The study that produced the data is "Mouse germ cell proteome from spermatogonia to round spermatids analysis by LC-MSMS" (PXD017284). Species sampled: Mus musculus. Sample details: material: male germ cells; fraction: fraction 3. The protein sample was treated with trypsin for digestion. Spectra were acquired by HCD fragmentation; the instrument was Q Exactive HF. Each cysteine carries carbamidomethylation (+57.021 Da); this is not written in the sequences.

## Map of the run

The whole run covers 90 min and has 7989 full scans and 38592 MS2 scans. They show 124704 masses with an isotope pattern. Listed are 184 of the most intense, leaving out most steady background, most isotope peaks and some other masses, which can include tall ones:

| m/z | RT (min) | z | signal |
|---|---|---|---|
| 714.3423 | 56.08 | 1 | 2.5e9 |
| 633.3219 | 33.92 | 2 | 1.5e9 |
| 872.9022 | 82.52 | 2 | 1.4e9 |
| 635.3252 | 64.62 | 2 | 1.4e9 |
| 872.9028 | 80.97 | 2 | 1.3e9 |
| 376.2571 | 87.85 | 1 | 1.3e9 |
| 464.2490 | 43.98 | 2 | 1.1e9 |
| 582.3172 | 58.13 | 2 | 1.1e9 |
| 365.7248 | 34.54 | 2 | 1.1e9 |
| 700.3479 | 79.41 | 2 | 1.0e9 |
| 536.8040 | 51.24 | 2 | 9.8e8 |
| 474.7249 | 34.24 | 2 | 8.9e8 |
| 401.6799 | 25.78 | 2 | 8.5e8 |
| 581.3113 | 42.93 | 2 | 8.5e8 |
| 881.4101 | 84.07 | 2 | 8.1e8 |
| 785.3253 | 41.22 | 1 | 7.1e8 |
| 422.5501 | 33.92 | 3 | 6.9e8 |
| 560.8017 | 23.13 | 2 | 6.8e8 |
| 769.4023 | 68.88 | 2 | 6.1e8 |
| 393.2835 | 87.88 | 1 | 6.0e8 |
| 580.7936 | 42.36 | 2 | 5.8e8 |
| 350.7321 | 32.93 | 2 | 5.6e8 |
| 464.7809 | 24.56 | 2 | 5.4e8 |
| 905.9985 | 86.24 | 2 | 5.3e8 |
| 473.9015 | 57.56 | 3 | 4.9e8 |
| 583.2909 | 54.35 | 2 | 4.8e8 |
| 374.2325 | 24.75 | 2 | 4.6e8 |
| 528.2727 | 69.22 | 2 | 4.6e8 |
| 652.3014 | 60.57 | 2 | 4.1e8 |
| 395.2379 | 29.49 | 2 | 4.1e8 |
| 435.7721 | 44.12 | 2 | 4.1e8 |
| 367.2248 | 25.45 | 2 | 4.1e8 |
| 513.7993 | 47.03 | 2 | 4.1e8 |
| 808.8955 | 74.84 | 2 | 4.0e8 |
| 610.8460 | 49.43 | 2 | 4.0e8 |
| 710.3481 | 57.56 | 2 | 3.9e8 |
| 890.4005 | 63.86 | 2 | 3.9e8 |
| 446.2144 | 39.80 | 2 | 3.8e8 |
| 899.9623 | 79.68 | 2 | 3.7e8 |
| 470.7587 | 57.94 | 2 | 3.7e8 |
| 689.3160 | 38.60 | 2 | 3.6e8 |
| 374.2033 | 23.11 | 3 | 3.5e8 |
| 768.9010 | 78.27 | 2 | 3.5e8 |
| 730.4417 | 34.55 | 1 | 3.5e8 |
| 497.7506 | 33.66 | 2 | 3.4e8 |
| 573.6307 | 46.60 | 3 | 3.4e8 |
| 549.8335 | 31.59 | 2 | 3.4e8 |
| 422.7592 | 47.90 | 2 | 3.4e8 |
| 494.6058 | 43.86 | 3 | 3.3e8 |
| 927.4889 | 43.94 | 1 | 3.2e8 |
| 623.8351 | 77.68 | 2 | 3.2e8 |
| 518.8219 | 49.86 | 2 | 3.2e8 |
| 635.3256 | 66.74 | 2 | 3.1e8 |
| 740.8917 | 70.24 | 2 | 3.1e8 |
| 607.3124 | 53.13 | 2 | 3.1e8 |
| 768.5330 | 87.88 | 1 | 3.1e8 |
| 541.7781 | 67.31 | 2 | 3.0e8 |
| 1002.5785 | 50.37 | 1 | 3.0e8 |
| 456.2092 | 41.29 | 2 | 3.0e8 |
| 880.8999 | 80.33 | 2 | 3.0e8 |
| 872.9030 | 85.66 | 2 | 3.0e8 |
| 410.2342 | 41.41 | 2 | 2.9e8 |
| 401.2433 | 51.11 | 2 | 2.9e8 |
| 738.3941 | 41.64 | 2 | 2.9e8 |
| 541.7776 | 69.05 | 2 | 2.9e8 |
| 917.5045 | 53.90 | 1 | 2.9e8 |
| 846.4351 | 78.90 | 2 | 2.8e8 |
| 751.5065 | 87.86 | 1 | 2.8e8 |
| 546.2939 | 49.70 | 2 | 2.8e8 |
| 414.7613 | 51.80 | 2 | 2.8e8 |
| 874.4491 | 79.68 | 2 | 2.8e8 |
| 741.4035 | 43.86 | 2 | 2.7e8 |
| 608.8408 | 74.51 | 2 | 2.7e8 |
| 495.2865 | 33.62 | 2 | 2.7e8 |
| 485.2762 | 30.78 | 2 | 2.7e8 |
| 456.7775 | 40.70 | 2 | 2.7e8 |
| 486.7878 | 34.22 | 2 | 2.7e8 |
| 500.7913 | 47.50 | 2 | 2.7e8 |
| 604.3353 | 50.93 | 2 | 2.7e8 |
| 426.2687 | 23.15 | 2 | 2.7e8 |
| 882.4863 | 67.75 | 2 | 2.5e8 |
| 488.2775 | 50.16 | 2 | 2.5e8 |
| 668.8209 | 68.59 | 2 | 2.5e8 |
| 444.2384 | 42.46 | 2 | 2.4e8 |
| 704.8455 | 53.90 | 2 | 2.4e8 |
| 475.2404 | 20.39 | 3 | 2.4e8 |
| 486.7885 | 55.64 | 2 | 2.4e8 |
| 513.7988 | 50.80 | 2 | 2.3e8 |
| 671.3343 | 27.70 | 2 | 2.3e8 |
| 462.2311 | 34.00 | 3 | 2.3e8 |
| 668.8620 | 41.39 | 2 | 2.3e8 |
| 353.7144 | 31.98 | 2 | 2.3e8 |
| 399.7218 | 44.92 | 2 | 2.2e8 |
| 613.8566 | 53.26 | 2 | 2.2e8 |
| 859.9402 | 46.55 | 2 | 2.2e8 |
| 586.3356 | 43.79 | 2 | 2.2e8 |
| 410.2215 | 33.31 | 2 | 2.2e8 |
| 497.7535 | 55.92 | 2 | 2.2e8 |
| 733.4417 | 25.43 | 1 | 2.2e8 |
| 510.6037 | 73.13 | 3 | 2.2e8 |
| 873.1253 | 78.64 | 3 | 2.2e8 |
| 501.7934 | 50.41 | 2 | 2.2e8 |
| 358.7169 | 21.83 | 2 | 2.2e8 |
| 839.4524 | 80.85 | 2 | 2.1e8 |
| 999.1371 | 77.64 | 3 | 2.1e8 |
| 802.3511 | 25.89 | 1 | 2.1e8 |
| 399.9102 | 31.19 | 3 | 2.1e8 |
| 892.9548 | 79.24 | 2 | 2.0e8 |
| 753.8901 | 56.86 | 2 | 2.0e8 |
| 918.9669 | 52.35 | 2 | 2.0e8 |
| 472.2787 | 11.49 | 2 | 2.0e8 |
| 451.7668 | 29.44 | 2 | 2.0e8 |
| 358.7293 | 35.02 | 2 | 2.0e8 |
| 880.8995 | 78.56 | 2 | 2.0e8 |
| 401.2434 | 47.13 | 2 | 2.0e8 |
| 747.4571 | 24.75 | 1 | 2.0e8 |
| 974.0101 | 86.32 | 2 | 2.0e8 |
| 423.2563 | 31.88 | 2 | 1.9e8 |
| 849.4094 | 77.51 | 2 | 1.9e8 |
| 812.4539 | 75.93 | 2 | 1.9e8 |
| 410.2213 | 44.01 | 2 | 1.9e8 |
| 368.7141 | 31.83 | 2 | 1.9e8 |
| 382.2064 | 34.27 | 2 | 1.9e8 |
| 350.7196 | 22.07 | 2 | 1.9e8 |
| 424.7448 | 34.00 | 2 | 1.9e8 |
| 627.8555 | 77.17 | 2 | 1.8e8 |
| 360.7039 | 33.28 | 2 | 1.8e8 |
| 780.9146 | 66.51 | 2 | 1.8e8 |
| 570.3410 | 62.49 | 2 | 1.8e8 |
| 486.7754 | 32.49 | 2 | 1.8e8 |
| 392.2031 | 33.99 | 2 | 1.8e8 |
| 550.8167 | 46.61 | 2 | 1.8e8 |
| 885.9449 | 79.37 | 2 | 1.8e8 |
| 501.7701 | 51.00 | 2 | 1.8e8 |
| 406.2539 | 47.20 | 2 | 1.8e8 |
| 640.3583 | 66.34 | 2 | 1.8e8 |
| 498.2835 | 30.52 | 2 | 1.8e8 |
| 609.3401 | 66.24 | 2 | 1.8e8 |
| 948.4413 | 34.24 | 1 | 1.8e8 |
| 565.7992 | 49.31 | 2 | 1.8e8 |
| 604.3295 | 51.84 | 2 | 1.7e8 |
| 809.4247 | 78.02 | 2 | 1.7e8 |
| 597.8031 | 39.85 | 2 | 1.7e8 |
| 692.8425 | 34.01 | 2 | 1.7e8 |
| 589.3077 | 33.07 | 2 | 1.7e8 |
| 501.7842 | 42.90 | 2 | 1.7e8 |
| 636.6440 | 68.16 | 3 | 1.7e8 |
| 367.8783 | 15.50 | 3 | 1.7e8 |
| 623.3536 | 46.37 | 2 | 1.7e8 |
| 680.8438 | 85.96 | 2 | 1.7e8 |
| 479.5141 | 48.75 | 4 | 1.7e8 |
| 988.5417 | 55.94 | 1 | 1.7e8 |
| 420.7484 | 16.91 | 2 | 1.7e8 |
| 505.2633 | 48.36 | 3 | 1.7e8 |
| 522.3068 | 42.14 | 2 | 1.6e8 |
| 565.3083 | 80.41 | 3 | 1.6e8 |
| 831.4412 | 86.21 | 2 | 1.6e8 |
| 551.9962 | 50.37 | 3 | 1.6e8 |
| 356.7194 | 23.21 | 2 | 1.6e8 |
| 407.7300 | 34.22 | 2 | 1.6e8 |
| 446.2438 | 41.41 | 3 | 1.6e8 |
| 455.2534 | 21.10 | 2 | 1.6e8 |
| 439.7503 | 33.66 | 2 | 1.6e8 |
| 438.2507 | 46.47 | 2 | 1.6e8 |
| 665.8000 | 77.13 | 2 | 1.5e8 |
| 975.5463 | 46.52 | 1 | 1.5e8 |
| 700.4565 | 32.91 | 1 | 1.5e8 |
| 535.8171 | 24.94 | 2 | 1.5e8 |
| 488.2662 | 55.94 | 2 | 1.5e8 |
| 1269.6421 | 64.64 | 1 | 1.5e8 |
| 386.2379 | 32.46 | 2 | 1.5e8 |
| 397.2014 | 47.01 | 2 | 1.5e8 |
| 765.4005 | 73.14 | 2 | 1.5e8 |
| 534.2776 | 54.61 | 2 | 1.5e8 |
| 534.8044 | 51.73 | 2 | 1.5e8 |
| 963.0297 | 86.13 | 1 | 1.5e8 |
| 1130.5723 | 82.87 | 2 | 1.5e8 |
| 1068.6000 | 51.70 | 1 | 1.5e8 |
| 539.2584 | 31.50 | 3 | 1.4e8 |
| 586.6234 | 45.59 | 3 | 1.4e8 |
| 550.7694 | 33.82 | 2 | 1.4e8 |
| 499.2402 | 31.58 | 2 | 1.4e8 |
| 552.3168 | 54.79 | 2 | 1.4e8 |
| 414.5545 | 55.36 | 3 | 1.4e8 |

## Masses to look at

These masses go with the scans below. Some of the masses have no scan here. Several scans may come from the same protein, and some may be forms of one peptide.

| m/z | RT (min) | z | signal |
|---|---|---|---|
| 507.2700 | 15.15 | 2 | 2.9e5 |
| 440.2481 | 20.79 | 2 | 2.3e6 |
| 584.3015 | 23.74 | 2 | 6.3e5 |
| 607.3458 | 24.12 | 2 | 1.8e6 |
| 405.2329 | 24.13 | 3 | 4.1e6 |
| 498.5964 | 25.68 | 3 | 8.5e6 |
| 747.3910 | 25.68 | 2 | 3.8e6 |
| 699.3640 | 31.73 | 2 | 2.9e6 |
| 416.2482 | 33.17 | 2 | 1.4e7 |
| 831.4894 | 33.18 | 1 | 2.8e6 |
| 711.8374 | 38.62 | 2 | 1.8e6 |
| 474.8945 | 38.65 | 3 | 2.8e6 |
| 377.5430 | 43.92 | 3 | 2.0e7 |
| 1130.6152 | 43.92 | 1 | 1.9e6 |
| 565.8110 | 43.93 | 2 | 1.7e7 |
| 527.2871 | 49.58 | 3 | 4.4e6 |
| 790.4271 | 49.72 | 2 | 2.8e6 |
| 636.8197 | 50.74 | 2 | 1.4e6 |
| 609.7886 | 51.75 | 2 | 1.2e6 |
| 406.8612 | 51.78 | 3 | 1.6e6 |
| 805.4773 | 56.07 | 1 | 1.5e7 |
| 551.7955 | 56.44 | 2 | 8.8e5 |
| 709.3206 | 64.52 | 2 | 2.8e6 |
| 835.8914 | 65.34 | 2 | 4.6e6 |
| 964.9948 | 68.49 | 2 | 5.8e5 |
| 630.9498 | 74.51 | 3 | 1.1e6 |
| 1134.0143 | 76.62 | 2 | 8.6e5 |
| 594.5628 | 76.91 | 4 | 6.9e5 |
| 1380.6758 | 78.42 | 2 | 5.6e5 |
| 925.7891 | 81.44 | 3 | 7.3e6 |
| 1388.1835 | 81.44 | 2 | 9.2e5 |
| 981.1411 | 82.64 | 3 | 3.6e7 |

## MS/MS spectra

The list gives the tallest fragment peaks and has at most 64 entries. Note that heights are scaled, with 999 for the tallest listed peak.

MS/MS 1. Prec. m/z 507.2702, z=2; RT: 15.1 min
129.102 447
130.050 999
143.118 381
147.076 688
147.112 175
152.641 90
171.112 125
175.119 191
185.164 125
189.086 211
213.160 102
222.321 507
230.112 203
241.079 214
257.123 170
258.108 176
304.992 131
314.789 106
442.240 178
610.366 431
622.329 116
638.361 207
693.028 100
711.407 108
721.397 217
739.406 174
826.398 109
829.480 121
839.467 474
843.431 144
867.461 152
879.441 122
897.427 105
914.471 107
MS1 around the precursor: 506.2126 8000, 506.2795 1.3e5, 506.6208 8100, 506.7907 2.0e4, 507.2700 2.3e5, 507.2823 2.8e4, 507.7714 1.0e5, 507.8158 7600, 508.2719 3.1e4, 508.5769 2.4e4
Peptide: VADRPVTQQ
Match confidence: very strong, 99%
Not ruled out: none in contention
Protein: Intraflagellar transport protein 74 homolog (Ift74, Q8BKE9)
Marked peaks: {"y1-NH3": 130.050, "a2": 143.118, "y1": 147.076, "b2": 171.112, "int(TQ)": 230.112, "y2-H2O": 257.123, "y2-NH3": 258.108, "b4": 442.240, "a6": 610.366, "b6": 638.361, "b7-H2O": 721.397, "b7": 739.406, "y7-NH3": 826.398, "a8": 839.467, "y7": 843.431, "b8": 867.461, "y8": 914.471}

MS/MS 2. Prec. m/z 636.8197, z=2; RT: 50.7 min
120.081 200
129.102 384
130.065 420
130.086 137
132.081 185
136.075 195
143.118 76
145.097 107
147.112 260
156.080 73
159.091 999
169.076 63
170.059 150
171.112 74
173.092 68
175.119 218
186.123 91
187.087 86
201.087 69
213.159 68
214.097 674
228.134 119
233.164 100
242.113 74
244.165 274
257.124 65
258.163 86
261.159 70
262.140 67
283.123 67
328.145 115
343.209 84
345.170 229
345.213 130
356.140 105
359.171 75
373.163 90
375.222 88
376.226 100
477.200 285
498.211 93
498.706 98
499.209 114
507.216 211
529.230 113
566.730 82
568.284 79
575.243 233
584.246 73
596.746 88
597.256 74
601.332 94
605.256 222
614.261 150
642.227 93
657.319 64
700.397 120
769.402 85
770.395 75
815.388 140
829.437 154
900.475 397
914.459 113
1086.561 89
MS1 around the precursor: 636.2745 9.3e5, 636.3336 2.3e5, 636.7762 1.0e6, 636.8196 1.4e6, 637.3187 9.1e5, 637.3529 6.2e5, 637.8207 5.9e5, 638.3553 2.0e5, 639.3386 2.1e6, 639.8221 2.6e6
Peptide: WWAEVQQTPK
Match confidence: very strong, 99%
Not ruled out: none in contention
Protein: Huntingtin (Htt, P42859)
Marked peaks: {"y1-H2O": 129.102, "y1-NH3": 130.086, "y1": 147.112, "imm(W)": 159.091, "y2": 244.165, "a2": 345.170, "y3": 345.213, "b2": 373.163, "y5": 601.332, "y6": 700.397, "y7": 829.437, "y8": 900.475, "y9": 1086.561}

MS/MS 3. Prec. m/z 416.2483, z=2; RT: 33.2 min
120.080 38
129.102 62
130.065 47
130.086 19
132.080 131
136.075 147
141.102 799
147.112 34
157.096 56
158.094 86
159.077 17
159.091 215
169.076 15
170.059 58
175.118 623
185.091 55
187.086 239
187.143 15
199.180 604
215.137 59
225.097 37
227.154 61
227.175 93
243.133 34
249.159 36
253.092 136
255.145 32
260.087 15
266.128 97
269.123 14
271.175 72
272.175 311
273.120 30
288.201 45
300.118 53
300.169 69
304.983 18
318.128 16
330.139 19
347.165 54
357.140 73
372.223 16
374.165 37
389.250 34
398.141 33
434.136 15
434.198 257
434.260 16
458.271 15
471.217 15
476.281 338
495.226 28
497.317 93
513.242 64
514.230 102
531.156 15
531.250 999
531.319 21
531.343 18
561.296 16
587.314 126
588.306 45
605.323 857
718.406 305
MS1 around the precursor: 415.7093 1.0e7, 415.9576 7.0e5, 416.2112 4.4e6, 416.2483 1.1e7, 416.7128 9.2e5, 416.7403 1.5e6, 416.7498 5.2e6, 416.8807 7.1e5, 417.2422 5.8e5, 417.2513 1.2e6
Peptide: LLESTLR
Match confidence: very strong, 99%
Not ruled out: none in contention
Protein: Huntingtin (Htt, P42859)
Marked peaks: {"y1-NH3": 158.094, "y1": 175.118, "int(TL-CO)": 187.143, "a2": 199.180, "int(TL)": 215.137, "b2": 227.175, "int(LE)": 243.133, "y2-NH3": 271.175, "y2": 288.201, "int(EST-H2O)": 300.118, "int(EST)": 318.128, "y3-NH3": 372.223, "y3": 389.250, "y4-H2O": 458.271, "y4": 476.281, "y5-H2O": 587.314, "y5": 605.323, "y6": 718.406}

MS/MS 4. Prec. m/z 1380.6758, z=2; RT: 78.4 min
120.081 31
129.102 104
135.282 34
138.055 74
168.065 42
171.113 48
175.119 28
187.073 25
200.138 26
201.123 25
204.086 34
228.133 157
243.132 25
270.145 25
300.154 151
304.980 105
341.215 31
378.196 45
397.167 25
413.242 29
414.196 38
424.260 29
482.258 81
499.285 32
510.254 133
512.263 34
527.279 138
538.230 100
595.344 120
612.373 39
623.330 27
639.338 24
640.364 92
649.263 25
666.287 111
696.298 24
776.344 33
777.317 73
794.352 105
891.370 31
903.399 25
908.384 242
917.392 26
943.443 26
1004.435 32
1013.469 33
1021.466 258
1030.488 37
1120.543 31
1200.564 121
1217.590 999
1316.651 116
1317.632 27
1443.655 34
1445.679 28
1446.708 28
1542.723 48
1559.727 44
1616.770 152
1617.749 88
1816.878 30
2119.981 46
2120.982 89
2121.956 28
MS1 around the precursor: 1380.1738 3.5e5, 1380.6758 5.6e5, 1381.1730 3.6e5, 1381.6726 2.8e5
Peptide: LGELNIGMDSLGNEVPVLNQQCSGSK with an M+1 precursor
Match confidence: strong, 90%
Not ruled out: none in contention
Protein: WD repeat-containing protein 47 (Wdr47, Q8CGF6)
Marked peaks: {"y1-H2O": 129.102, "b2": 171.113, "int(LN-CO)": 200.138, "int(SL)": 201.123, "int(LN)": 228.133, "int(EL)": 243.132, "b3": 300.154, "int(LNI)": 341.215, "y4": 378.196, "b4": 413.242, "int(GELN)": 414.196, "a5": 499.285, "b5-NH3": 510.254, "b5": 527.279, "y5": 538.230, "a6": 612.373, "b6-NH3": 623.330, "b6": 640.364, "y6-NH3": 649.263, "y6": 666.287, "y7-H2O": 776.344, "y7-NH3": 777.317, "y7": 794.352, "y8-NH3": 891.370, "y8": 908.384, "b9": 943.443, "y9-NH3": 1004.435, "b10-NH3": 1013.469, "y9": 1021.466, "b10": 1030.488, "y10": 1120.543, "y11-NH3": 1200.564, "y11": 1217.590, "y12": 1316.651, "b14": 1443.655, "y13": 1445.679, "b15": 1542.723, "y14": 1559.727, "y15": 1616.770, "y17": 1816.878, "y20": 2119.981, "y20 isotope": 2120.982}

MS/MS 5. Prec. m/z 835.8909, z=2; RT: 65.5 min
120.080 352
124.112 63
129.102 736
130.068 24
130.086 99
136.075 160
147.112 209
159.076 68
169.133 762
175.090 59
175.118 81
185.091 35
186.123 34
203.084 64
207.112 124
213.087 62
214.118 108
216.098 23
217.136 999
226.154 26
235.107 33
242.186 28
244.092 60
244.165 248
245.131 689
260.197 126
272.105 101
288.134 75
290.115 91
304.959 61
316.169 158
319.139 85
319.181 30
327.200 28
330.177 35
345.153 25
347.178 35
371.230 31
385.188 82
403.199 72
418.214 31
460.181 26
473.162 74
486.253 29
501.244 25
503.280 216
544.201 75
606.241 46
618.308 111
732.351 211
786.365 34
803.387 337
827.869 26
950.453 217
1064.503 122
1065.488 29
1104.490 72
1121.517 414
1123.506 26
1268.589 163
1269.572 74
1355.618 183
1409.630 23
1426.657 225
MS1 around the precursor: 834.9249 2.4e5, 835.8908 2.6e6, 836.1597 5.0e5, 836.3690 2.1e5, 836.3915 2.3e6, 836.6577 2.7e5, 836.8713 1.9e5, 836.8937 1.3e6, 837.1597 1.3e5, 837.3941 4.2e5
Peptide: IMASFGNFANDNEIK
Match confidence: very strong, 99%
Not ruled out: none in contention
Protein: Huntingtin (Htt, P42859)
Marked peaks: {"imm(F)": 120.080, "y1-H2O": 129.102, "y1-NH3": 130.086, "y1": 147.112, "int(AS)": 159.076, "int(MA-CO)": 175.090, "int(MA)": 203.084, "int(SF-CO)": 207.112, "int(NE-CO)": 216.098, "a2": 217.136, "int(SF)": 235.107, "y2-H2O": 242.186, "int(NE)": 244.092, "b2": 245.131, "y2": 260.197, "int(MAS-H2O)": 272.105, "int(MAS)": 290.115, "b3": 316.169, "int(FGN)": 319.139, "y3-H2O": 371.230, "b4-H2O": 385.188, "b4": 403.199, "int(NDNE)": 473.162, "y4-NH3": 486.253, "y4": 503.280, "y5": 618.308, "y6": 732.351, "y7-NH3": 786.365, "y7": 803.387, "y8": 950.453, "y9": 1064.503, "y10-NH3": 1104.490, "y10": 1121.517, "y11": 1268.589, "y12": 1355.618, "y13-NH3": 1409.630, "y13": 1426.657}

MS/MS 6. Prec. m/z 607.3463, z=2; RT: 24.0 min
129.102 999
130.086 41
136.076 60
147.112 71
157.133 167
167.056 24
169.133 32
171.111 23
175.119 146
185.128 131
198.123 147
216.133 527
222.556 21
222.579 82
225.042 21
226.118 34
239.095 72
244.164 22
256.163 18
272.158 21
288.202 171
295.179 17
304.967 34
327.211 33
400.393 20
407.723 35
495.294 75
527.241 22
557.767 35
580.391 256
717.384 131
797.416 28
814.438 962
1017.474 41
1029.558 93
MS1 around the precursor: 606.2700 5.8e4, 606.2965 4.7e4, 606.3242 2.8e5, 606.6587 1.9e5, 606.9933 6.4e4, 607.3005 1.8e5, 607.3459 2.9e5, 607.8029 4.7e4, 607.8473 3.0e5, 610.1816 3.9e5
Peptide: ALSKPGTAAELR
Match confidence: very strong, 99%
Not ruled out: none in contention
Protein: Dedicator of cytokinesis 9 (Dock9, E9QMR2)
Marked peaks: {"a2": 157.133, "y1": 175.119, "b2": 185.128, "int(SK-H2O)": 198.123, "int(SK)": 216.133, "a3": 244.164, "b3": 272.158, "y2": 288.202, "y8++": 407.723, "int(PGTAAE)": 527.241, "y7": 717.384, "y8-NH3": 797.416, "y8": 814.438, "y10": 1029.558}

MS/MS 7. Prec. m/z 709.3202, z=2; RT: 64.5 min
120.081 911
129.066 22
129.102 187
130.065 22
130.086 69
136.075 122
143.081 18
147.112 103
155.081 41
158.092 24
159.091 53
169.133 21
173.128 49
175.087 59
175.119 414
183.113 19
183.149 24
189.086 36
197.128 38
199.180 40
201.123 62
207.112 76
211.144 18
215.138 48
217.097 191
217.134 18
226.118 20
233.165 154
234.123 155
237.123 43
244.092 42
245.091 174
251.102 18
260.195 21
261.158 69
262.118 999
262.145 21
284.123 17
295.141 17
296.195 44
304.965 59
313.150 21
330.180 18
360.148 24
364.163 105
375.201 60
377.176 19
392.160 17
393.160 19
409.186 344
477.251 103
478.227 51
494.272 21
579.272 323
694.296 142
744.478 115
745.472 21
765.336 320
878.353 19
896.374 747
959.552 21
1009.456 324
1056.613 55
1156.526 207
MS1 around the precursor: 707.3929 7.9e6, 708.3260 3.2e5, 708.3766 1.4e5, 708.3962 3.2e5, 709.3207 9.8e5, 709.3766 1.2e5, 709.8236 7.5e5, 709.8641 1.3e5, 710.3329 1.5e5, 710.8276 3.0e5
Peptide: FNFIMADTTSDR
Match confidence: very strong, 99%
Not ruled out: none in contention
Protein: DDB1- and CUL4-associated factor 4 (Dcaf4, A0A1Y7VNZ0)
Marked peaks: {"imm(F)": 120.081, "y1-NH3": 158.092, "y1": 175.119, "int(TS)": 189.086, "int(FI-CO)": 233.165, "a2": 234.123, "b2-NH3": 245.091, "int(FI)": 261.158, "b2": 262.118, "y3-NH3": 360.148, "int(NFI)": 375.201, "y3": 377.176, "b3-NH3": 392.160, "b3": 409.186, "y4": 478.227, "y5": 579.272, "y6": 694.296, "y7": 765.336, "y8": 896.374, "y9": 1009.456, "y10": 1156.526}

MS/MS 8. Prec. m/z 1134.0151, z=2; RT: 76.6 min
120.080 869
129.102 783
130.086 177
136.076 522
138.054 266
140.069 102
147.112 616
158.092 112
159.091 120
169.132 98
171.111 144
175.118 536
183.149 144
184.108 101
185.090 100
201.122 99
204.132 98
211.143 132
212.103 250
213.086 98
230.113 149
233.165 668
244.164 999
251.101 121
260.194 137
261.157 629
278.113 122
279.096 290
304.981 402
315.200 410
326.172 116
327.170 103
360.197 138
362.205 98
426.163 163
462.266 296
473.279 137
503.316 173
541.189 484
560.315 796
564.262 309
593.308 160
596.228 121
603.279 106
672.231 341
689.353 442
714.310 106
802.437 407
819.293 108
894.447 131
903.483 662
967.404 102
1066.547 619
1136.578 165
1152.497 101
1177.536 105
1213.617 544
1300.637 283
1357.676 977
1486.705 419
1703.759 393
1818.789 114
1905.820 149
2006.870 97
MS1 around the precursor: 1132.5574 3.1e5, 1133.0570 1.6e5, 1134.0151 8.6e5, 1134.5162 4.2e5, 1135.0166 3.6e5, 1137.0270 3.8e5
Peptide: LFTSDGCEGSFYTLESLNAR
Match confidence: very strong, 99%
Not ruled out: none in contention
Protein: Huntingtin (Htt, P42859)
Marked peaks: {"imm(F)": 120.080, "imm(Y)": 136.076, "y1-NH3": 158.092, "y1": 175.118, "int(SL)": 201.122, "a2": 233.165, "b2": 261.157, "y3": 360.197, "b3": 362.205, "y4": 473.279, "y5": 560.315, "b5": 564.262, "b6-H2O": 603.279, "y6": 689.353, "y7": 802.437, "y8": 903.483, "y9": 1066.547, "y10": 1213.617, "y11": 1300.637, "y12": 1357.676, "y13": 1486.705, "y15": 1703.759, "y16": 1818.789, "y17": 1905.820, "y18": 2006.870}

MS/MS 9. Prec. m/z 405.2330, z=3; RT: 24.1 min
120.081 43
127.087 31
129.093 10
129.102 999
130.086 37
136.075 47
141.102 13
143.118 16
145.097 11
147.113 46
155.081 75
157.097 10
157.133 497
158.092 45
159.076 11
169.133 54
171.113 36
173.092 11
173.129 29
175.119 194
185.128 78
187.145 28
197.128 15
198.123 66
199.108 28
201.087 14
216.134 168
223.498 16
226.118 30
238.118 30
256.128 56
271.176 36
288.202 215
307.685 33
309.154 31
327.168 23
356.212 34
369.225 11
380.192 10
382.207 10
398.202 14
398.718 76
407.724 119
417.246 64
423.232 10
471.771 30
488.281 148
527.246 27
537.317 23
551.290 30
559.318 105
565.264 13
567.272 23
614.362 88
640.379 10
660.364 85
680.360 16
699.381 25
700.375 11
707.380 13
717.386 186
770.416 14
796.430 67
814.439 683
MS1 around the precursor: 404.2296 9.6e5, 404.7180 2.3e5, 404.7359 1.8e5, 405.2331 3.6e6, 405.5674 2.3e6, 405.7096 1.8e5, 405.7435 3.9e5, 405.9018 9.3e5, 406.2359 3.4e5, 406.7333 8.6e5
The same neutral mass as scan 6, at another charge and at about the same time. The peaks in common include scan 6's b2, y1, y2, y7, y8 and y8++.
Peptide: ALSKPGTAAELR
Match confidence: very strong, 99%
Not ruled out: none in contention
Protein: Dedicator of cytokinesis 9 (Dock9, E9QMR2)
Marked peaks: {"int(PG-CO)": 127.087, "int(TA-CO)": 145.097, "int(PG)": 155.081, "a2": 157.133, "y1-NH3": 158.092, "int(GT)": 159.076, "int(TA)": 173.092, "y1": 175.119, "b2": 185.128, "int(SK-H2O)": 198.123, "int(AE)": 201.087, "int(SK)": 216.134, "int(PGT-H2O)": 238.118, "int(PGT)": 256.128, "y2-NH3": 271.176, "y2": 288.202, "int(PGTA)": 327.168, "int(PGTAA)": 398.202, "y8-H2O++": 398.718, "y8++": 407.724, "y3": 417.246, "y9++": 471.771, "y4": 488.281, "int(PGTAAE)": 527.246, "y5": 559.318, "y6": 660.364, "y7-H2O": 699.381, "y7": 717.386, "y8-H2O": 796.430, "y8": 814.439}

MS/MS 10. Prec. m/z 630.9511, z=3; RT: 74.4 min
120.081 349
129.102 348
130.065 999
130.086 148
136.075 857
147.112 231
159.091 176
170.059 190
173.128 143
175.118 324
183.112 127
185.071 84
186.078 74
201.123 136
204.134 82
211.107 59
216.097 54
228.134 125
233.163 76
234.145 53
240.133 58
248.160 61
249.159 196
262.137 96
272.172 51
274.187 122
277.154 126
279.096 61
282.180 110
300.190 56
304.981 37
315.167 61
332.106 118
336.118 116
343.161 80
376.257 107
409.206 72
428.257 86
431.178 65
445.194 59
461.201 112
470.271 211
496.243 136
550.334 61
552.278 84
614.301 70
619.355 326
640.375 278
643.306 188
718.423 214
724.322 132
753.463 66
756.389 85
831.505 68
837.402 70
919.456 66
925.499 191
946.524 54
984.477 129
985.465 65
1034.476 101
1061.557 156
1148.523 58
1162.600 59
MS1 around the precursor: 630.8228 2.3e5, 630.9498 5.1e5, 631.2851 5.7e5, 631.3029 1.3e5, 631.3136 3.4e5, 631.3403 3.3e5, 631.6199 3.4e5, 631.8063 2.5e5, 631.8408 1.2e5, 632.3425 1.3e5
Peptide: no peptide assigned

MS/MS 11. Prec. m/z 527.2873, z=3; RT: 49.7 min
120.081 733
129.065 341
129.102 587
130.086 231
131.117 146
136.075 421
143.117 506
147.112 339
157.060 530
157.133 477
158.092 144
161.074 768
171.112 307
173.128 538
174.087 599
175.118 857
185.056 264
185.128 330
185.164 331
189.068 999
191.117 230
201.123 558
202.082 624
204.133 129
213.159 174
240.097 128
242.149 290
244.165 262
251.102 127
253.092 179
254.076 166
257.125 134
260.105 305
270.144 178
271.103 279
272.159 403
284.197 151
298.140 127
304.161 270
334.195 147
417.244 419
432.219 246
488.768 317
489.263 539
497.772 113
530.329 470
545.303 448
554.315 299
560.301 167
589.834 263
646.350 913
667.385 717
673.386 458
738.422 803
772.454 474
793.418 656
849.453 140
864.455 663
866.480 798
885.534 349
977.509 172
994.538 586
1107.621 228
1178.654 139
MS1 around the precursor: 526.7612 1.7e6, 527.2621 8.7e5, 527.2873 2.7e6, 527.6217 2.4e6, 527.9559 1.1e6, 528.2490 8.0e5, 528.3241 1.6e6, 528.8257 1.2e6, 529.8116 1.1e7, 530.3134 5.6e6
Peptide: NSSLALQQAHLLER
Match confidence: very strong, 99%
Not ruled out: none in contention
Protein: Huntingtin (Htt, P42859)
Marked peaks: {"y1-NH3": 158.092, "a2": 174.087, "y1": 175.118, "b2-NH3": 185.056, "b2": 202.082, "b3-H2O": 271.103, "int(SLA)": 272.159, "y2": 304.161, "y5++": 334.195, "y3": 417.244, "y8-H2O++": 488.768, "y8-NH3++": 489.263, "y8++": 497.772, "y4": 530.329, "y9++": 554.315, "y10++": 589.834, "y5": 667.385, "y6": 738.422, "y7-NH3": 849.453, "y7": 866.480, "y8-NH3": 977.509, "y8": 994.538, "y9": 1107.621, "y10": 1178.654}
Probably mixed in: GMAFTLQER [z=2] - b2 189.068, b3 260.105, y3 432.219, y4 545.303, y5 646.350, y6 793.418, y7 864.455

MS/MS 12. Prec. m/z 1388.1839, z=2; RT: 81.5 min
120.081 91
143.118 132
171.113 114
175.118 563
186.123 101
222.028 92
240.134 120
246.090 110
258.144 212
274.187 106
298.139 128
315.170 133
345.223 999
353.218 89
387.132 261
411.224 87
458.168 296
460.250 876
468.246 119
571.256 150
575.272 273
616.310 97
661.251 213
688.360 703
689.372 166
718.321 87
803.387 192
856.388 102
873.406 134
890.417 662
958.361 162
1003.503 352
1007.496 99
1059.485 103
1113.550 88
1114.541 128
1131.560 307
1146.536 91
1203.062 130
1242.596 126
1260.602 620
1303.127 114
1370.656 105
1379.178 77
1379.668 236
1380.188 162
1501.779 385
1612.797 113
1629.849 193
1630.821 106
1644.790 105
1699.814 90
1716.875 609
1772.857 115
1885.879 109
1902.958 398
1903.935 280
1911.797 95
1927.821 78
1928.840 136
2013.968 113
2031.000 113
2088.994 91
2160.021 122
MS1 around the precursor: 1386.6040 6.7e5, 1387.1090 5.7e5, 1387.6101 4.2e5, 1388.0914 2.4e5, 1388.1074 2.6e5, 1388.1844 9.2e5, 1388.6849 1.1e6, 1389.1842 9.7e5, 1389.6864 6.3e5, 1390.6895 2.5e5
Peptide: GISLNMEQWSQLKEQISDIDDAVR
Match confidence: very strong, 99%
Not ruled out: none in contention
Protein: Activated RNA polymerase II transcriptional coactivator p15 (Sub1, P11031)
Marked peaks: {"a2": 143.118, "b2": 171.113, "y1": 175.118, "b3-H2O": 240.134, "int(NM)": 246.090, "b3": 258.144, "y2": 274.187, "y3": 345.223, "b4-H2O": 353.218, "y4": 460.250, "b5-NH3": 468.246, "y5": 575.272, "b6": 616.310, "y6": 688.360, "y7": 803.387, "b8-NH3": 856.388, "b8": 873.406, "y8": 890.417, "y9": 1003.503, "y17-NH3++": 1007.496, "b9": 1059.485, "y10-H2O": 1113.550, "y10-NH3": 1114.541, "y10": 1131.560, "y20++": 1203.062, "y11-H2O": 1242.596, "y11": 1260.602, "y22++": 1303.127, "precursor-H2O++": 1379.178, "precursor-NH3++": 1379.668, "y13": 1501.779, "y14": 1629.849, "b14": 1644.790, "y15": 1716.875, "b15": 1772.857, "y16": 1902.958, "y17-NH3": 2013.968, "y17": 2031.000}

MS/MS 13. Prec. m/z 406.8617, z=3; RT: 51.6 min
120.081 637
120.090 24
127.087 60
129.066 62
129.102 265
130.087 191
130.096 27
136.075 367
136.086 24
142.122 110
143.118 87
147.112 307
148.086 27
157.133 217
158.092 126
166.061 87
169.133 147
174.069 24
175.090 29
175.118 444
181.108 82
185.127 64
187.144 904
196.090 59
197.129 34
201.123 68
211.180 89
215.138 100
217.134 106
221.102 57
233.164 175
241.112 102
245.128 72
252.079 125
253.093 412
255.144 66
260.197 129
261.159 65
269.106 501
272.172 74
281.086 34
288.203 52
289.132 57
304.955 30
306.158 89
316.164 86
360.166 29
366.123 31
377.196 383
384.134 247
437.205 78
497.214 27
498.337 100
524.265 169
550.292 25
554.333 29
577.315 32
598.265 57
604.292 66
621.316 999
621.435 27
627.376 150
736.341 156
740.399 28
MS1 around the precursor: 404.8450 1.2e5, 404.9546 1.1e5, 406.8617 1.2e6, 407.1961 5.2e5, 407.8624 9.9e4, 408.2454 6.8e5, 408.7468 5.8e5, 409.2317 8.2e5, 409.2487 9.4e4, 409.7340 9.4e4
Peptide: TIMHDPFAMR
Match confidence: very strong, 99%
Not ruled out: none in contention
Protein: Phosphoenolpyruvate carboxykinase [GTP], mitochondrial (Pck2, Q8BH04)
Marked peaks: {"imm(F)": 120.081, "y1-NH3": 158.092, "y1": 175.118, "a2": 187.144, "b2-H2O": 197.129, "b2": 215.138, "int(PF-CO)": 217.134, "int(MH-CO)": 241.112, "int(PF)": 245.128, "int(HD)": 253.093, "int(MH)": 269.106, "y2-NH3": 289.132, "y2": 306.158, "int(PFA)": 316.164, "y3-NH3": 360.166, "y3": 377.196, "int(MHD)": 384.134, "y7++": 437.205, "int(IMHD)": 497.214, "y4": 524.265, "b5": 598.265, "y5-NH3": 604.292, "y5": 621.316, "y6": 736.341}

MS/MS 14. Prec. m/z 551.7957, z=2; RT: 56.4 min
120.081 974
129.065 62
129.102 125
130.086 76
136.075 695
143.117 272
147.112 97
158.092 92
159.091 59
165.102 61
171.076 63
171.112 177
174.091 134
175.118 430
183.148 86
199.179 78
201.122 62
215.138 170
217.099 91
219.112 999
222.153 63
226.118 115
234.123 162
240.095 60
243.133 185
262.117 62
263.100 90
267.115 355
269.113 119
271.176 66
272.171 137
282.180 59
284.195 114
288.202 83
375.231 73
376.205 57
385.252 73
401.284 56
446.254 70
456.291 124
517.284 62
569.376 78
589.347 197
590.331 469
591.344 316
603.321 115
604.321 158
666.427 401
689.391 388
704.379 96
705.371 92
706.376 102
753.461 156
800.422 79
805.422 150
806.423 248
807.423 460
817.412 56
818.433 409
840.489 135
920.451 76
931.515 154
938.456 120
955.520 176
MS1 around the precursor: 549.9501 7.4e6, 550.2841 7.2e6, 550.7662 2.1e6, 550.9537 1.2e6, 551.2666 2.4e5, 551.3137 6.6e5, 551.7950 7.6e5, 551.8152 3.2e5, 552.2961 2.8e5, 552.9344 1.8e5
Peptide: FN[Deamidated]SSPLALPR
Match confidence: very strong, 99%
Not ruled out: none in contention
Protein: BEN domain containing 2 (Bend2, A0A140LIQ5)
Marked peaks: {"imm(F)": 120.081, "y1-NH3": 158.092, "y1": 175.118, "b2": 263.100, "y2": 272.171, "int(PLA)": 282.180, "y3": 385.252, "y4": 456.291, "y5": 569.376, "y6": 666.427, "y7": 753.461, "y8": 840.489, "y9": 955.520}

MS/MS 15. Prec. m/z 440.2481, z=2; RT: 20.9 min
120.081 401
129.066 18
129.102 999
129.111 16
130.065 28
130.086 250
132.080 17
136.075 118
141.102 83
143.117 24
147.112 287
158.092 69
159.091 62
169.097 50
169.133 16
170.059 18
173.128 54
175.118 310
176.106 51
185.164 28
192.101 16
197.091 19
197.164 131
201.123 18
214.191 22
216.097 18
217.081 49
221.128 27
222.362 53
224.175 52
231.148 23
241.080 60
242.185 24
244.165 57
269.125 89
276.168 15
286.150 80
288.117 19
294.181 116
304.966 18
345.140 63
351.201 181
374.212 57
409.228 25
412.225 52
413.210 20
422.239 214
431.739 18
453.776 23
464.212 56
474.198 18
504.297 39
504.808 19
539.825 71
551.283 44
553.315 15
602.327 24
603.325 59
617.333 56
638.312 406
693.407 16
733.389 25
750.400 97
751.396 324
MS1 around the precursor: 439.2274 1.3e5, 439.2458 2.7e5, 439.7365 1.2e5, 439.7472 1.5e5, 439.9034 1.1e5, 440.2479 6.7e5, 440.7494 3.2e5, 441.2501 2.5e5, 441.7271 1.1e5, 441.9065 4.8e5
Peptide: KLSEAGFK
Match confidence: very strong, 99%
Not ruled out: none in contention
Protein: WD repeat-containing protein 47 (Wdr47, Q8CGF6)
Marked peaks: {"imm(F)": 120.081, "int(AG)": 129.066, "y1-H2O": 129.102, "y1-NH3": 130.086, "y1": 147.112, "int(LS-CO)": 173.128, "int(LS)": 201.123, "a2": 214.191, "int(SE)": 217.081, "b2-H2O": 224.175, "b2": 242.185, "y2-H2O": 276.168, "int(SEA)": 288.117, "y2": 294.181, "int(SEAG)": 345.140, "y3": 351.201, "y4": 422.239, "precursor-NH3++": 431.739, "y5": 551.283, "y6": 638.312, "b7": 733.389, "y7": 751.396}

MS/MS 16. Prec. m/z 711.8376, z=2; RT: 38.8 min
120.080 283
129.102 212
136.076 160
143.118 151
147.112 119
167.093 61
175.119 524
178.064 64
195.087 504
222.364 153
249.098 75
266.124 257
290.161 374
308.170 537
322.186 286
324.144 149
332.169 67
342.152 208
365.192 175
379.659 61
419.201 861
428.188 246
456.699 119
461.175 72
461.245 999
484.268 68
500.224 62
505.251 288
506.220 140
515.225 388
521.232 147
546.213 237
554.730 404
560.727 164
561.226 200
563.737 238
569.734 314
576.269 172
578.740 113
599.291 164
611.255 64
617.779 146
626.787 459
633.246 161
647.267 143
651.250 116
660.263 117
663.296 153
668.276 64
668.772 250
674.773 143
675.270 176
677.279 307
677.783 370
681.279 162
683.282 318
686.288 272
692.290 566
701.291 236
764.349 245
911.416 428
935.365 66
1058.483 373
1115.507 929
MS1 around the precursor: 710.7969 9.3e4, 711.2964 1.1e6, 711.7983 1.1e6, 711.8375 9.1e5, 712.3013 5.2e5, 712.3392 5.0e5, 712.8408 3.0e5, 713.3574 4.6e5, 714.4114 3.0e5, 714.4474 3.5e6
Peptide: AVHGFFTSN[Deamidated]NATR
Match confidence: very strong, 98%
Not ruled out: none in contention
Protein: 26S proteasome non-ATPase regulatory subunit 3 (Psmd3, P14685)
Marked peaks: {"imm(F)": 120.080, "a2": 143.118, "y1": 175.119, "b3-H2O": 290.161, "b3": 308.170, "int(HGF)": 342.152, "b4": 365.192, "y4": 461.245, "y9-NH3++": 521.232, "y5": 576.269, "y11-H2O++": 617.779, "y11++": 626.787, "y6": 663.296, "y7": 764.349, "y8": 911.416, "y9": 1058.483, "y10": 1115.507}

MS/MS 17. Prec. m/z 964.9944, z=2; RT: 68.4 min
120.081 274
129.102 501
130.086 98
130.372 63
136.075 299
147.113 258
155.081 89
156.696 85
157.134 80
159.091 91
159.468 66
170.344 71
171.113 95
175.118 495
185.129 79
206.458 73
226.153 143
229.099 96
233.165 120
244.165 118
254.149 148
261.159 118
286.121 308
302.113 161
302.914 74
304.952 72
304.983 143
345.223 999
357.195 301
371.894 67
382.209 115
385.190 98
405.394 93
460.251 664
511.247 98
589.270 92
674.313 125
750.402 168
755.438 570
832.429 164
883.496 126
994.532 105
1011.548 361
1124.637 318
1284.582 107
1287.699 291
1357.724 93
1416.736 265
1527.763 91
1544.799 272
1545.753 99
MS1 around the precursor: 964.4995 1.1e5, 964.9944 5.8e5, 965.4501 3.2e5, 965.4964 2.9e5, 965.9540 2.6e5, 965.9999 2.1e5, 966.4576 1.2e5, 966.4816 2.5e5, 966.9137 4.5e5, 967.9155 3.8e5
Peptide: MPGVQEYIQQPVVN[Deamidated]GLR
Match confidence: very strong, 99%
Not ruled out: none in contention
Protein: AP-4 complex subunit beta-1 (Ap4b1, Q9WV76)
Marked peaks: {"imm(Y)": 136.075, "int(PG)": 155.081, "int(GL)": 171.113, "y1": 175.118, "b2": 229.099, "int(PGV)": 254.149, "b3": 286.121, "y3": 345.223, "a4": 357.195, "int(PGVQ)": 382.209, "b4": 385.190, "y4": 460.251, "int(PGVQE)": 511.247, "int(PGVQEY)": 674.313, "y7": 755.438, "y8": 883.496, "y9-NH3": 994.532, "y9": 1011.548, "y10": 1124.637, "y11": 1287.699, "y12": 1416.736, "y13-NH3": 1527.763, "y13": 1544.799}

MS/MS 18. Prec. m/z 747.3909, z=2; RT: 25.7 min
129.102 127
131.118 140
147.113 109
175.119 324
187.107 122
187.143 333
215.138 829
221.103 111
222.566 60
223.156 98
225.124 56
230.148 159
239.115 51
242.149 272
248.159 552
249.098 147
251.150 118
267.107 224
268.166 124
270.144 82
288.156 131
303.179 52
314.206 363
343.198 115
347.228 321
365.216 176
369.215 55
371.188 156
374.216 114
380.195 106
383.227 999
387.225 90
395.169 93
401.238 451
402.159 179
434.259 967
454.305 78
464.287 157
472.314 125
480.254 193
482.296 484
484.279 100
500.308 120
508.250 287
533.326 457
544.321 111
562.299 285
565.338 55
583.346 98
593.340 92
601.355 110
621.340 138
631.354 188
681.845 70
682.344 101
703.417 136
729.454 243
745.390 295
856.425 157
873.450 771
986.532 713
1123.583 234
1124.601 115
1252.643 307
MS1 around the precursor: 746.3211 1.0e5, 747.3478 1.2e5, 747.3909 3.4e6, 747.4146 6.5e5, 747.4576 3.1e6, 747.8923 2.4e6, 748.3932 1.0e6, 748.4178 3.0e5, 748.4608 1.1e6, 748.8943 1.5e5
Peptide: IQEHLQNSGLAQR
Match confidence: very strong, 99%
Not ruled out: none in contention
Protein: Huntingtin (Htt, P42859)
Marked peaks: {"y1": 175.119, "b2-NH3": 225.124, "b2": 242.149, "y2": 303.179, "a3": 343.198, "b3": 371.188, "y3": 374.216, "int(EHL)": 380.195, "int(QEH)": 395.169, "a4": 480.254, "b4": 508.250, "y5": 544.321, "y10++": 562.299, "a5": 593.340, "b5": 621.340, "y6": 631.354, "y12-H2O++": 681.845, "y12-NH3++": 682.344, "y7": 745.390, "y8-NH3": 856.425, "y8": 873.450, "y9": 986.532, "y10": 1123.583, "y11": 1252.643}

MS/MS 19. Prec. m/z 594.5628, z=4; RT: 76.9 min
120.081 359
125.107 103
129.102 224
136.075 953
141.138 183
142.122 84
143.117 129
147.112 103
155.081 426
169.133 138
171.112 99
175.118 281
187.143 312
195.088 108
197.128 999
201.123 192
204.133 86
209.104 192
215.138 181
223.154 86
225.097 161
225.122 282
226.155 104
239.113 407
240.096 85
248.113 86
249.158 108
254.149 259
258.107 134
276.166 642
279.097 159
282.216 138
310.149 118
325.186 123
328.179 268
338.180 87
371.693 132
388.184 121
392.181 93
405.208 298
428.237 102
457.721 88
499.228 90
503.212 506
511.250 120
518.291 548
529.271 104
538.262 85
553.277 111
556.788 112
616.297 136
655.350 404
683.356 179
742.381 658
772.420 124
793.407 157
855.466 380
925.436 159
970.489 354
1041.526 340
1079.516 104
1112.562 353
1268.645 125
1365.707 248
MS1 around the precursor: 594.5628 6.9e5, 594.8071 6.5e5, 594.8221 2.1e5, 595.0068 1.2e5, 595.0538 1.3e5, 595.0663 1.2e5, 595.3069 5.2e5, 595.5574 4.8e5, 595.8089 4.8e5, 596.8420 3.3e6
Peptide: LTLYDIAHT[Dehydrated]PGVAADLSHIETR
Match confidence: moderate, 65%
Not ruled out: LTLYD[Dehydrated]IAHTPGVAADLSHIETR (very weak, 15%)
The fragments leave the site open.
Protein: Malate dehydrogenase, mitochondrial (Mdh2, P08249)
Marked peaks (best match): {"imm(Y)": 136.075, "int(VA-CO)": 143.117, "int(PG)": 155.081, "int(VA)": 171.112, "y1": 175.118, "a2": 187.143, "b2-H2O": 197.128, "int(LS)": 201.123, "int(AH)": 209.104, "b2": 215.138, "int(SH)": 225.097, "int(PGV)": 254.149, "int(AAD)": 258.107, "y2": 276.166, "int(YD)": 279.097, "int(PGVA)": 325.186, "y5++": 328.179, "int(LSH)": 338.180, "y6++": 371.693, "y3-NH3": 388.184, "int(LYD)": 392.181, "y3": 405.208, "y7++": 428.237, "int(PGVAAD)": 511.250, "y4": 518.291, "y15+++": 529.271, "y10++": 556.788, "y5": 655.350, "y13++": 683.356, "y6": 742.381, "b7-H2O": 772.420, "y15++": 793.407, "y7": 855.466, "y8": 970.489, "y9": 1041.526, "y10": 1112.562, "y12": 1268.645, "y13": 1365.707}

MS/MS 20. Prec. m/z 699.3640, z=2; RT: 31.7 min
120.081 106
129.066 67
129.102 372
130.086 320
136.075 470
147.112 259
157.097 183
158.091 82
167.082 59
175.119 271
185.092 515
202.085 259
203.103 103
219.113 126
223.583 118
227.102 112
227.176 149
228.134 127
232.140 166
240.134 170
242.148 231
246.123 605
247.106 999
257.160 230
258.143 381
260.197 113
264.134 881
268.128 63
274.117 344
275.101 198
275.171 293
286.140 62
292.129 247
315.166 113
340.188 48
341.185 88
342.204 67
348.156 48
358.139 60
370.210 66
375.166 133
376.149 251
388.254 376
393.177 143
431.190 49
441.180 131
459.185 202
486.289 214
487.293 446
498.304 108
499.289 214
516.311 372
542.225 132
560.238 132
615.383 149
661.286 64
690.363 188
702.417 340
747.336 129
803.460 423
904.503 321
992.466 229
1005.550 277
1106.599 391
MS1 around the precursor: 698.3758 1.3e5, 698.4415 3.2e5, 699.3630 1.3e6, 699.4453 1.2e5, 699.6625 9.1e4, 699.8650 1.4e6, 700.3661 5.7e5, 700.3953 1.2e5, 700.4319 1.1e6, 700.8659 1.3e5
Peptide: QYTTTTSVQLQK
Match confidence: very strong, 99%
Not ruled out: none in contention
Protein: Huntingtin (Htt, P42859)
Marked peaks: {"y1-H2O": 129.102, "y1-NH3": 130.086, "imm(Y)": 136.075, "y1": 147.112, "int(TT-H2O)": 185.092, "int(TT)": 203.103, "int(VQ)": 228.134, "int(QL)": 242.148, "y2-H2O": 257.160, "y2-NH3": 258.143, "a2": 264.134, "b2-H2O": 274.117, "b2-NH3": 275.101, "y2": 275.171, "b2": 292.129, "int(SVQ)": 315.166, "int(QLQ)": 370.210, "b3-H2O": 375.166, "b3-NH3": 376.149, "y3": 388.254, "b3": 393.177, "y4-H2O": 498.304, "y4-NH3": 499.289, "y4": 516.311, "y5": 615.383, "precursor-H2O++": 690.363, "y6": 702.417, "y7": 803.460, "y8": 904.503, "b9-H2O": 992.466, "y9": 1005.550, "y10": 1106.599}

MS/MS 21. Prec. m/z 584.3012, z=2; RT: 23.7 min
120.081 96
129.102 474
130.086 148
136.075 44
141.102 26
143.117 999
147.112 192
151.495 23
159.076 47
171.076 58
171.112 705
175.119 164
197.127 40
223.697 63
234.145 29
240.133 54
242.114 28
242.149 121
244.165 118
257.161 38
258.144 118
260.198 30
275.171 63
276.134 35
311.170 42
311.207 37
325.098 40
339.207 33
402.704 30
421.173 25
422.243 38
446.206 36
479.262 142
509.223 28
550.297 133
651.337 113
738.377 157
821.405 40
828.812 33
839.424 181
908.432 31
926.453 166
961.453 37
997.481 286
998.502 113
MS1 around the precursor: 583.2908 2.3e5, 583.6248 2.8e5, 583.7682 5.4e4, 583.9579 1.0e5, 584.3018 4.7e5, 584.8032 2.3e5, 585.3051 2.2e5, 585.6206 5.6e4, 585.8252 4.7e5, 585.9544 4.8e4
Peptide: AVASTSTAGFQK
Match confidence: very strong, 99%
Not ruled out: none in contention
Protein: MCG1035416 (mCG_1035416, A0ABJ3HKR0)
Marked peaks: {"imm(F)": 120.081, "y1-H2O": 129.102, "y1-NH3": 130.086, "a2": 143.117, "y1": 147.112, "int(AS)": 159.076, "b2": 171.112, "b3": 242.149, "y2-H2O": 257.161, "y2-NH3": 258.144, "y2": 275.171, "int(FQ)": 276.134, "b4-H2O": 311.170, "y3": 422.243, "y4": 479.262, "y5": 550.297, "y6": 651.337, "y7": 738.377, "y8-H2O": 821.405, "y8": 839.424, "y9": 926.453, "y10": 997.481}

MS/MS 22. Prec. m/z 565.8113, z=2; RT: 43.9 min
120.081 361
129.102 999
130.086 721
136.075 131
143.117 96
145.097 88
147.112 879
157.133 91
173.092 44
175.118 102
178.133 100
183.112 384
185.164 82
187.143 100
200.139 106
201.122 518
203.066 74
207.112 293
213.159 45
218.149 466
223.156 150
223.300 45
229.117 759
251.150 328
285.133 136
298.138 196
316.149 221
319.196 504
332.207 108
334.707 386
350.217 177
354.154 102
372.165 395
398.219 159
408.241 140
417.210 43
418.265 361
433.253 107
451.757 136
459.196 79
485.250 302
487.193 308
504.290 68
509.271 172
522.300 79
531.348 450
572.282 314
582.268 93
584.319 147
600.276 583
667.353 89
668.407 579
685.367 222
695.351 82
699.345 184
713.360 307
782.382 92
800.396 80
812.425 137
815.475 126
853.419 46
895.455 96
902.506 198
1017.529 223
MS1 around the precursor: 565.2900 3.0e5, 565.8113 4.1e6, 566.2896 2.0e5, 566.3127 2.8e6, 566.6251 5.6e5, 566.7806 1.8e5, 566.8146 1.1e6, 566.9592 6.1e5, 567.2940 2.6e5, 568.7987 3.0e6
Peptide: LDSFHLVTAK
Match confidence: very strong, 99%
Not ruled out: none in contention
Protein: BEN domain containing 2 (Bend2, A0A140LIQ5)
Marked peaks: {"imm(F)": 120.081, "y1-H2O": 129.102, "y1-NH3": 130.086, "int(TA-CO)": 145.097, "y1": 147.112, "int(TA)": 173.092, "int(LV-CO)": 185.164, "y2-H2O": 200.139, "a2": 201.122, "int(DS)": 203.066, "int(LV)": 213.159, "y2": 218.149, "int(HL-CO)": 223.156, "b2": 229.117, "int(HL)": 251.150, "int(FH)": 285.133, "b3-H2O": 298.138, "b3": 316.149, "y3": 319.196, "y6++": 334.707, "int(HLV)": 350.217, "int(SFH-H2O)": 354.154, "int(SFH)": 372.165, "int(FHL)": 398.219, "y7++": 408.241, "y4": 418.265, "y8++": 451.757, "int(SFHL)": 485.250, "int(DSFH)": 487.193, "y9++": 509.271, "y5": 531.348, "a5": 572.282, "b5-H2O": 582.268, "b5": 600.276, "y6": 668.407, "a6": 685.367, "b6-H2O": 695.351, "b6": 713.360, "b7": 812.425, "y7": 815.475, "y8": 902.506, "y9": 1017.529}

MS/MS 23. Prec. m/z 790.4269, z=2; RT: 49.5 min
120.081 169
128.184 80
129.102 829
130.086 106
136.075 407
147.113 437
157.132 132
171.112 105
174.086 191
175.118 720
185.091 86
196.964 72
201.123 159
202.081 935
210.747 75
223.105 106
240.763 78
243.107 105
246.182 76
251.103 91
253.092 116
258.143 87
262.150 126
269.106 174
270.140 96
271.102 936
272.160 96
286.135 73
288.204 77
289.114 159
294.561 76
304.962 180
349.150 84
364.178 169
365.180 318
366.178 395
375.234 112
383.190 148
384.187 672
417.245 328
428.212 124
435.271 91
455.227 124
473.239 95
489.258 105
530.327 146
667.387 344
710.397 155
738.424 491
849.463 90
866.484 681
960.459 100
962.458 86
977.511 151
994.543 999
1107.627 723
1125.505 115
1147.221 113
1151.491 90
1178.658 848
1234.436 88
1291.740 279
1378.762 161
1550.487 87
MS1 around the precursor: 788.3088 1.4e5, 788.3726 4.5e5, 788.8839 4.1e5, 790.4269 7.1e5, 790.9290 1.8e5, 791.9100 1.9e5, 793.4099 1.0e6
Same neutral mass as scan 11, at another charge and at about the same time. Shared peaks include scan 11's y3, y4, y5, y6, y7, y8, y9 and y10.
Peptide: NSSLALQQAHLLER
Match confidence: very strong, 99%
Not ruled out: none in contention
Protein: Huntingtin (Htt, P42859)
Marked peaks: {"a2": 174.086, "y1": 175.118, "int(SL)": 201.123, "b2": 202.081, "b3-H2O": 271.102, "int(SLA)": 272.160, "b3": 289.114, "b4-H2O": 384.187, "y3": 417.245, "int(AHLL)": 435.271, "b5-H2O": 455.227, "b5": 473.239, "y8-NH3++": 489.258, "y4": 530.327, "y5": 667.387, "y6": 738.424, "y7-NH3": 849.463, "y7": 866.484, "y8-NH3": 977.511, "y8": 994.543, "y9": 1107.627, "y10": 1178.658, "y11": 1291.740, "y12": 1378.762}

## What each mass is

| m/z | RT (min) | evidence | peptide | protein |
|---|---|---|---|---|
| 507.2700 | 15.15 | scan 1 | VADRPVTQQ | Ift74 |
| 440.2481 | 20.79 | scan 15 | KLSEAGFK | Wdr47 |
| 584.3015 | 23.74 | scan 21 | AVASTSTAGFQK | MCG1035416 (A0ABJ3HKR0) |
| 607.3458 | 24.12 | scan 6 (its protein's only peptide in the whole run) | ALSKPGTAAELR | Dock9 (rests on one peptide) |
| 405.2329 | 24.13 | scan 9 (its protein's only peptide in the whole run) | ALSKPGTAAELR | Dock9 (rests on one peptide) |
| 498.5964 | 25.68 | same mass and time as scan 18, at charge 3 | IQEHLQNSGLAQR | Htt |
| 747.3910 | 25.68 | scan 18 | IQEHLQNSGLAQR | Htt |
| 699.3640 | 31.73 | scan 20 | QYTTTTSVQLQK | Htt |
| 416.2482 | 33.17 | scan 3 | LLESTLR | Htt |
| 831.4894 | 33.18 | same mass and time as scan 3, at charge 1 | LLESTLR | Htt |
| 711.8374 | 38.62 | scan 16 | AVHGFFTSN[Deamidated]NATR | Psmd3 |
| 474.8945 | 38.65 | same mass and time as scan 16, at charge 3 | AVHGFFTSN[Deamidated]NATR | Psmd3 |
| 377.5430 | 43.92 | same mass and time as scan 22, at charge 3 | LDSFHLVTAK | Bend2 |
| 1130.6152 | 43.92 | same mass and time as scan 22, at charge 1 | LDSFHLVTAK | Bend2 |
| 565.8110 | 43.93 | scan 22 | LDSFHLVTAK | Bend2 |
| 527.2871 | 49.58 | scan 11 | NSSLALQQAHLLER | Htt |
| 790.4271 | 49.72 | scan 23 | NSSLALQQAHLLER | Htt |
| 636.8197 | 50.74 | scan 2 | WWAEVQQTPK | Htt |
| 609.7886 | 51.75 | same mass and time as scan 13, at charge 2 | TIMHDPFAMR | Pck2 |
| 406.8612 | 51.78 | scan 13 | TIMHDPFAMR | Pck2 |
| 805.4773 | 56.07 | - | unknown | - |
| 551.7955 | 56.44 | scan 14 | FN[Deamidated]SSPLALPR | Bend2 |
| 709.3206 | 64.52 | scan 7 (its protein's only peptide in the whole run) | FNFIMADTTSDR | Dcaf4 (rests on one peptide) |
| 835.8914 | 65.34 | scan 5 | IMASFGNFANDNEIK | Htt |
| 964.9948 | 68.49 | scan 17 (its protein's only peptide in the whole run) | MPGVQEYIQQPVVN[Deamidated]GLR | Ap4b1 (rests on one peptide) |
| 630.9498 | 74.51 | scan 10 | unknown | - |
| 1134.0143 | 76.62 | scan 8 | LFTSDGCEGSFYTLESLNAR | Htt |
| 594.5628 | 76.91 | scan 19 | LTLYDIAHT[Dehydrated]PGVAADLSHIETR (site uncertain) | Mdh2 |
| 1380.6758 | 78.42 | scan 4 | LGELNIGMDSLGNEVPVLNQQCSGSK with an M+1 precursor | Wdr47 |
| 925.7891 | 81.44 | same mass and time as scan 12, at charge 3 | GISLNMEQWSQLKEQISDIDDAVR | Sub1 |
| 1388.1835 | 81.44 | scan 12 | GISLNMEQWSQLKEQISDIDDAVR | Sub1 |
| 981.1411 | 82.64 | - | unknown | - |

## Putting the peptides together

- Scans 2, 3, 5, 8, 11, 18, 20 and 23: 7 peptides of Huntingtin (Htt, P42859). These scans cover residues 214-228, 599-612, 1415-1426, 1781-1800, 1829-1838, 2018-2030 and 2743-2749 of its 3119 residues.
- Scans 4 and 15: 2 peptides of WD repeat-containing protein 47 (Wdr47, Q8CGF6). These scans cover residues 181-188 and 484-509 of its 920 residues.
- Scans 14 and 22: 2 peptides of BEN domain containing 2 (Bend2, A0A140LIQ5). These scans cover residues 94-103 and 459-468 of its 728 residues.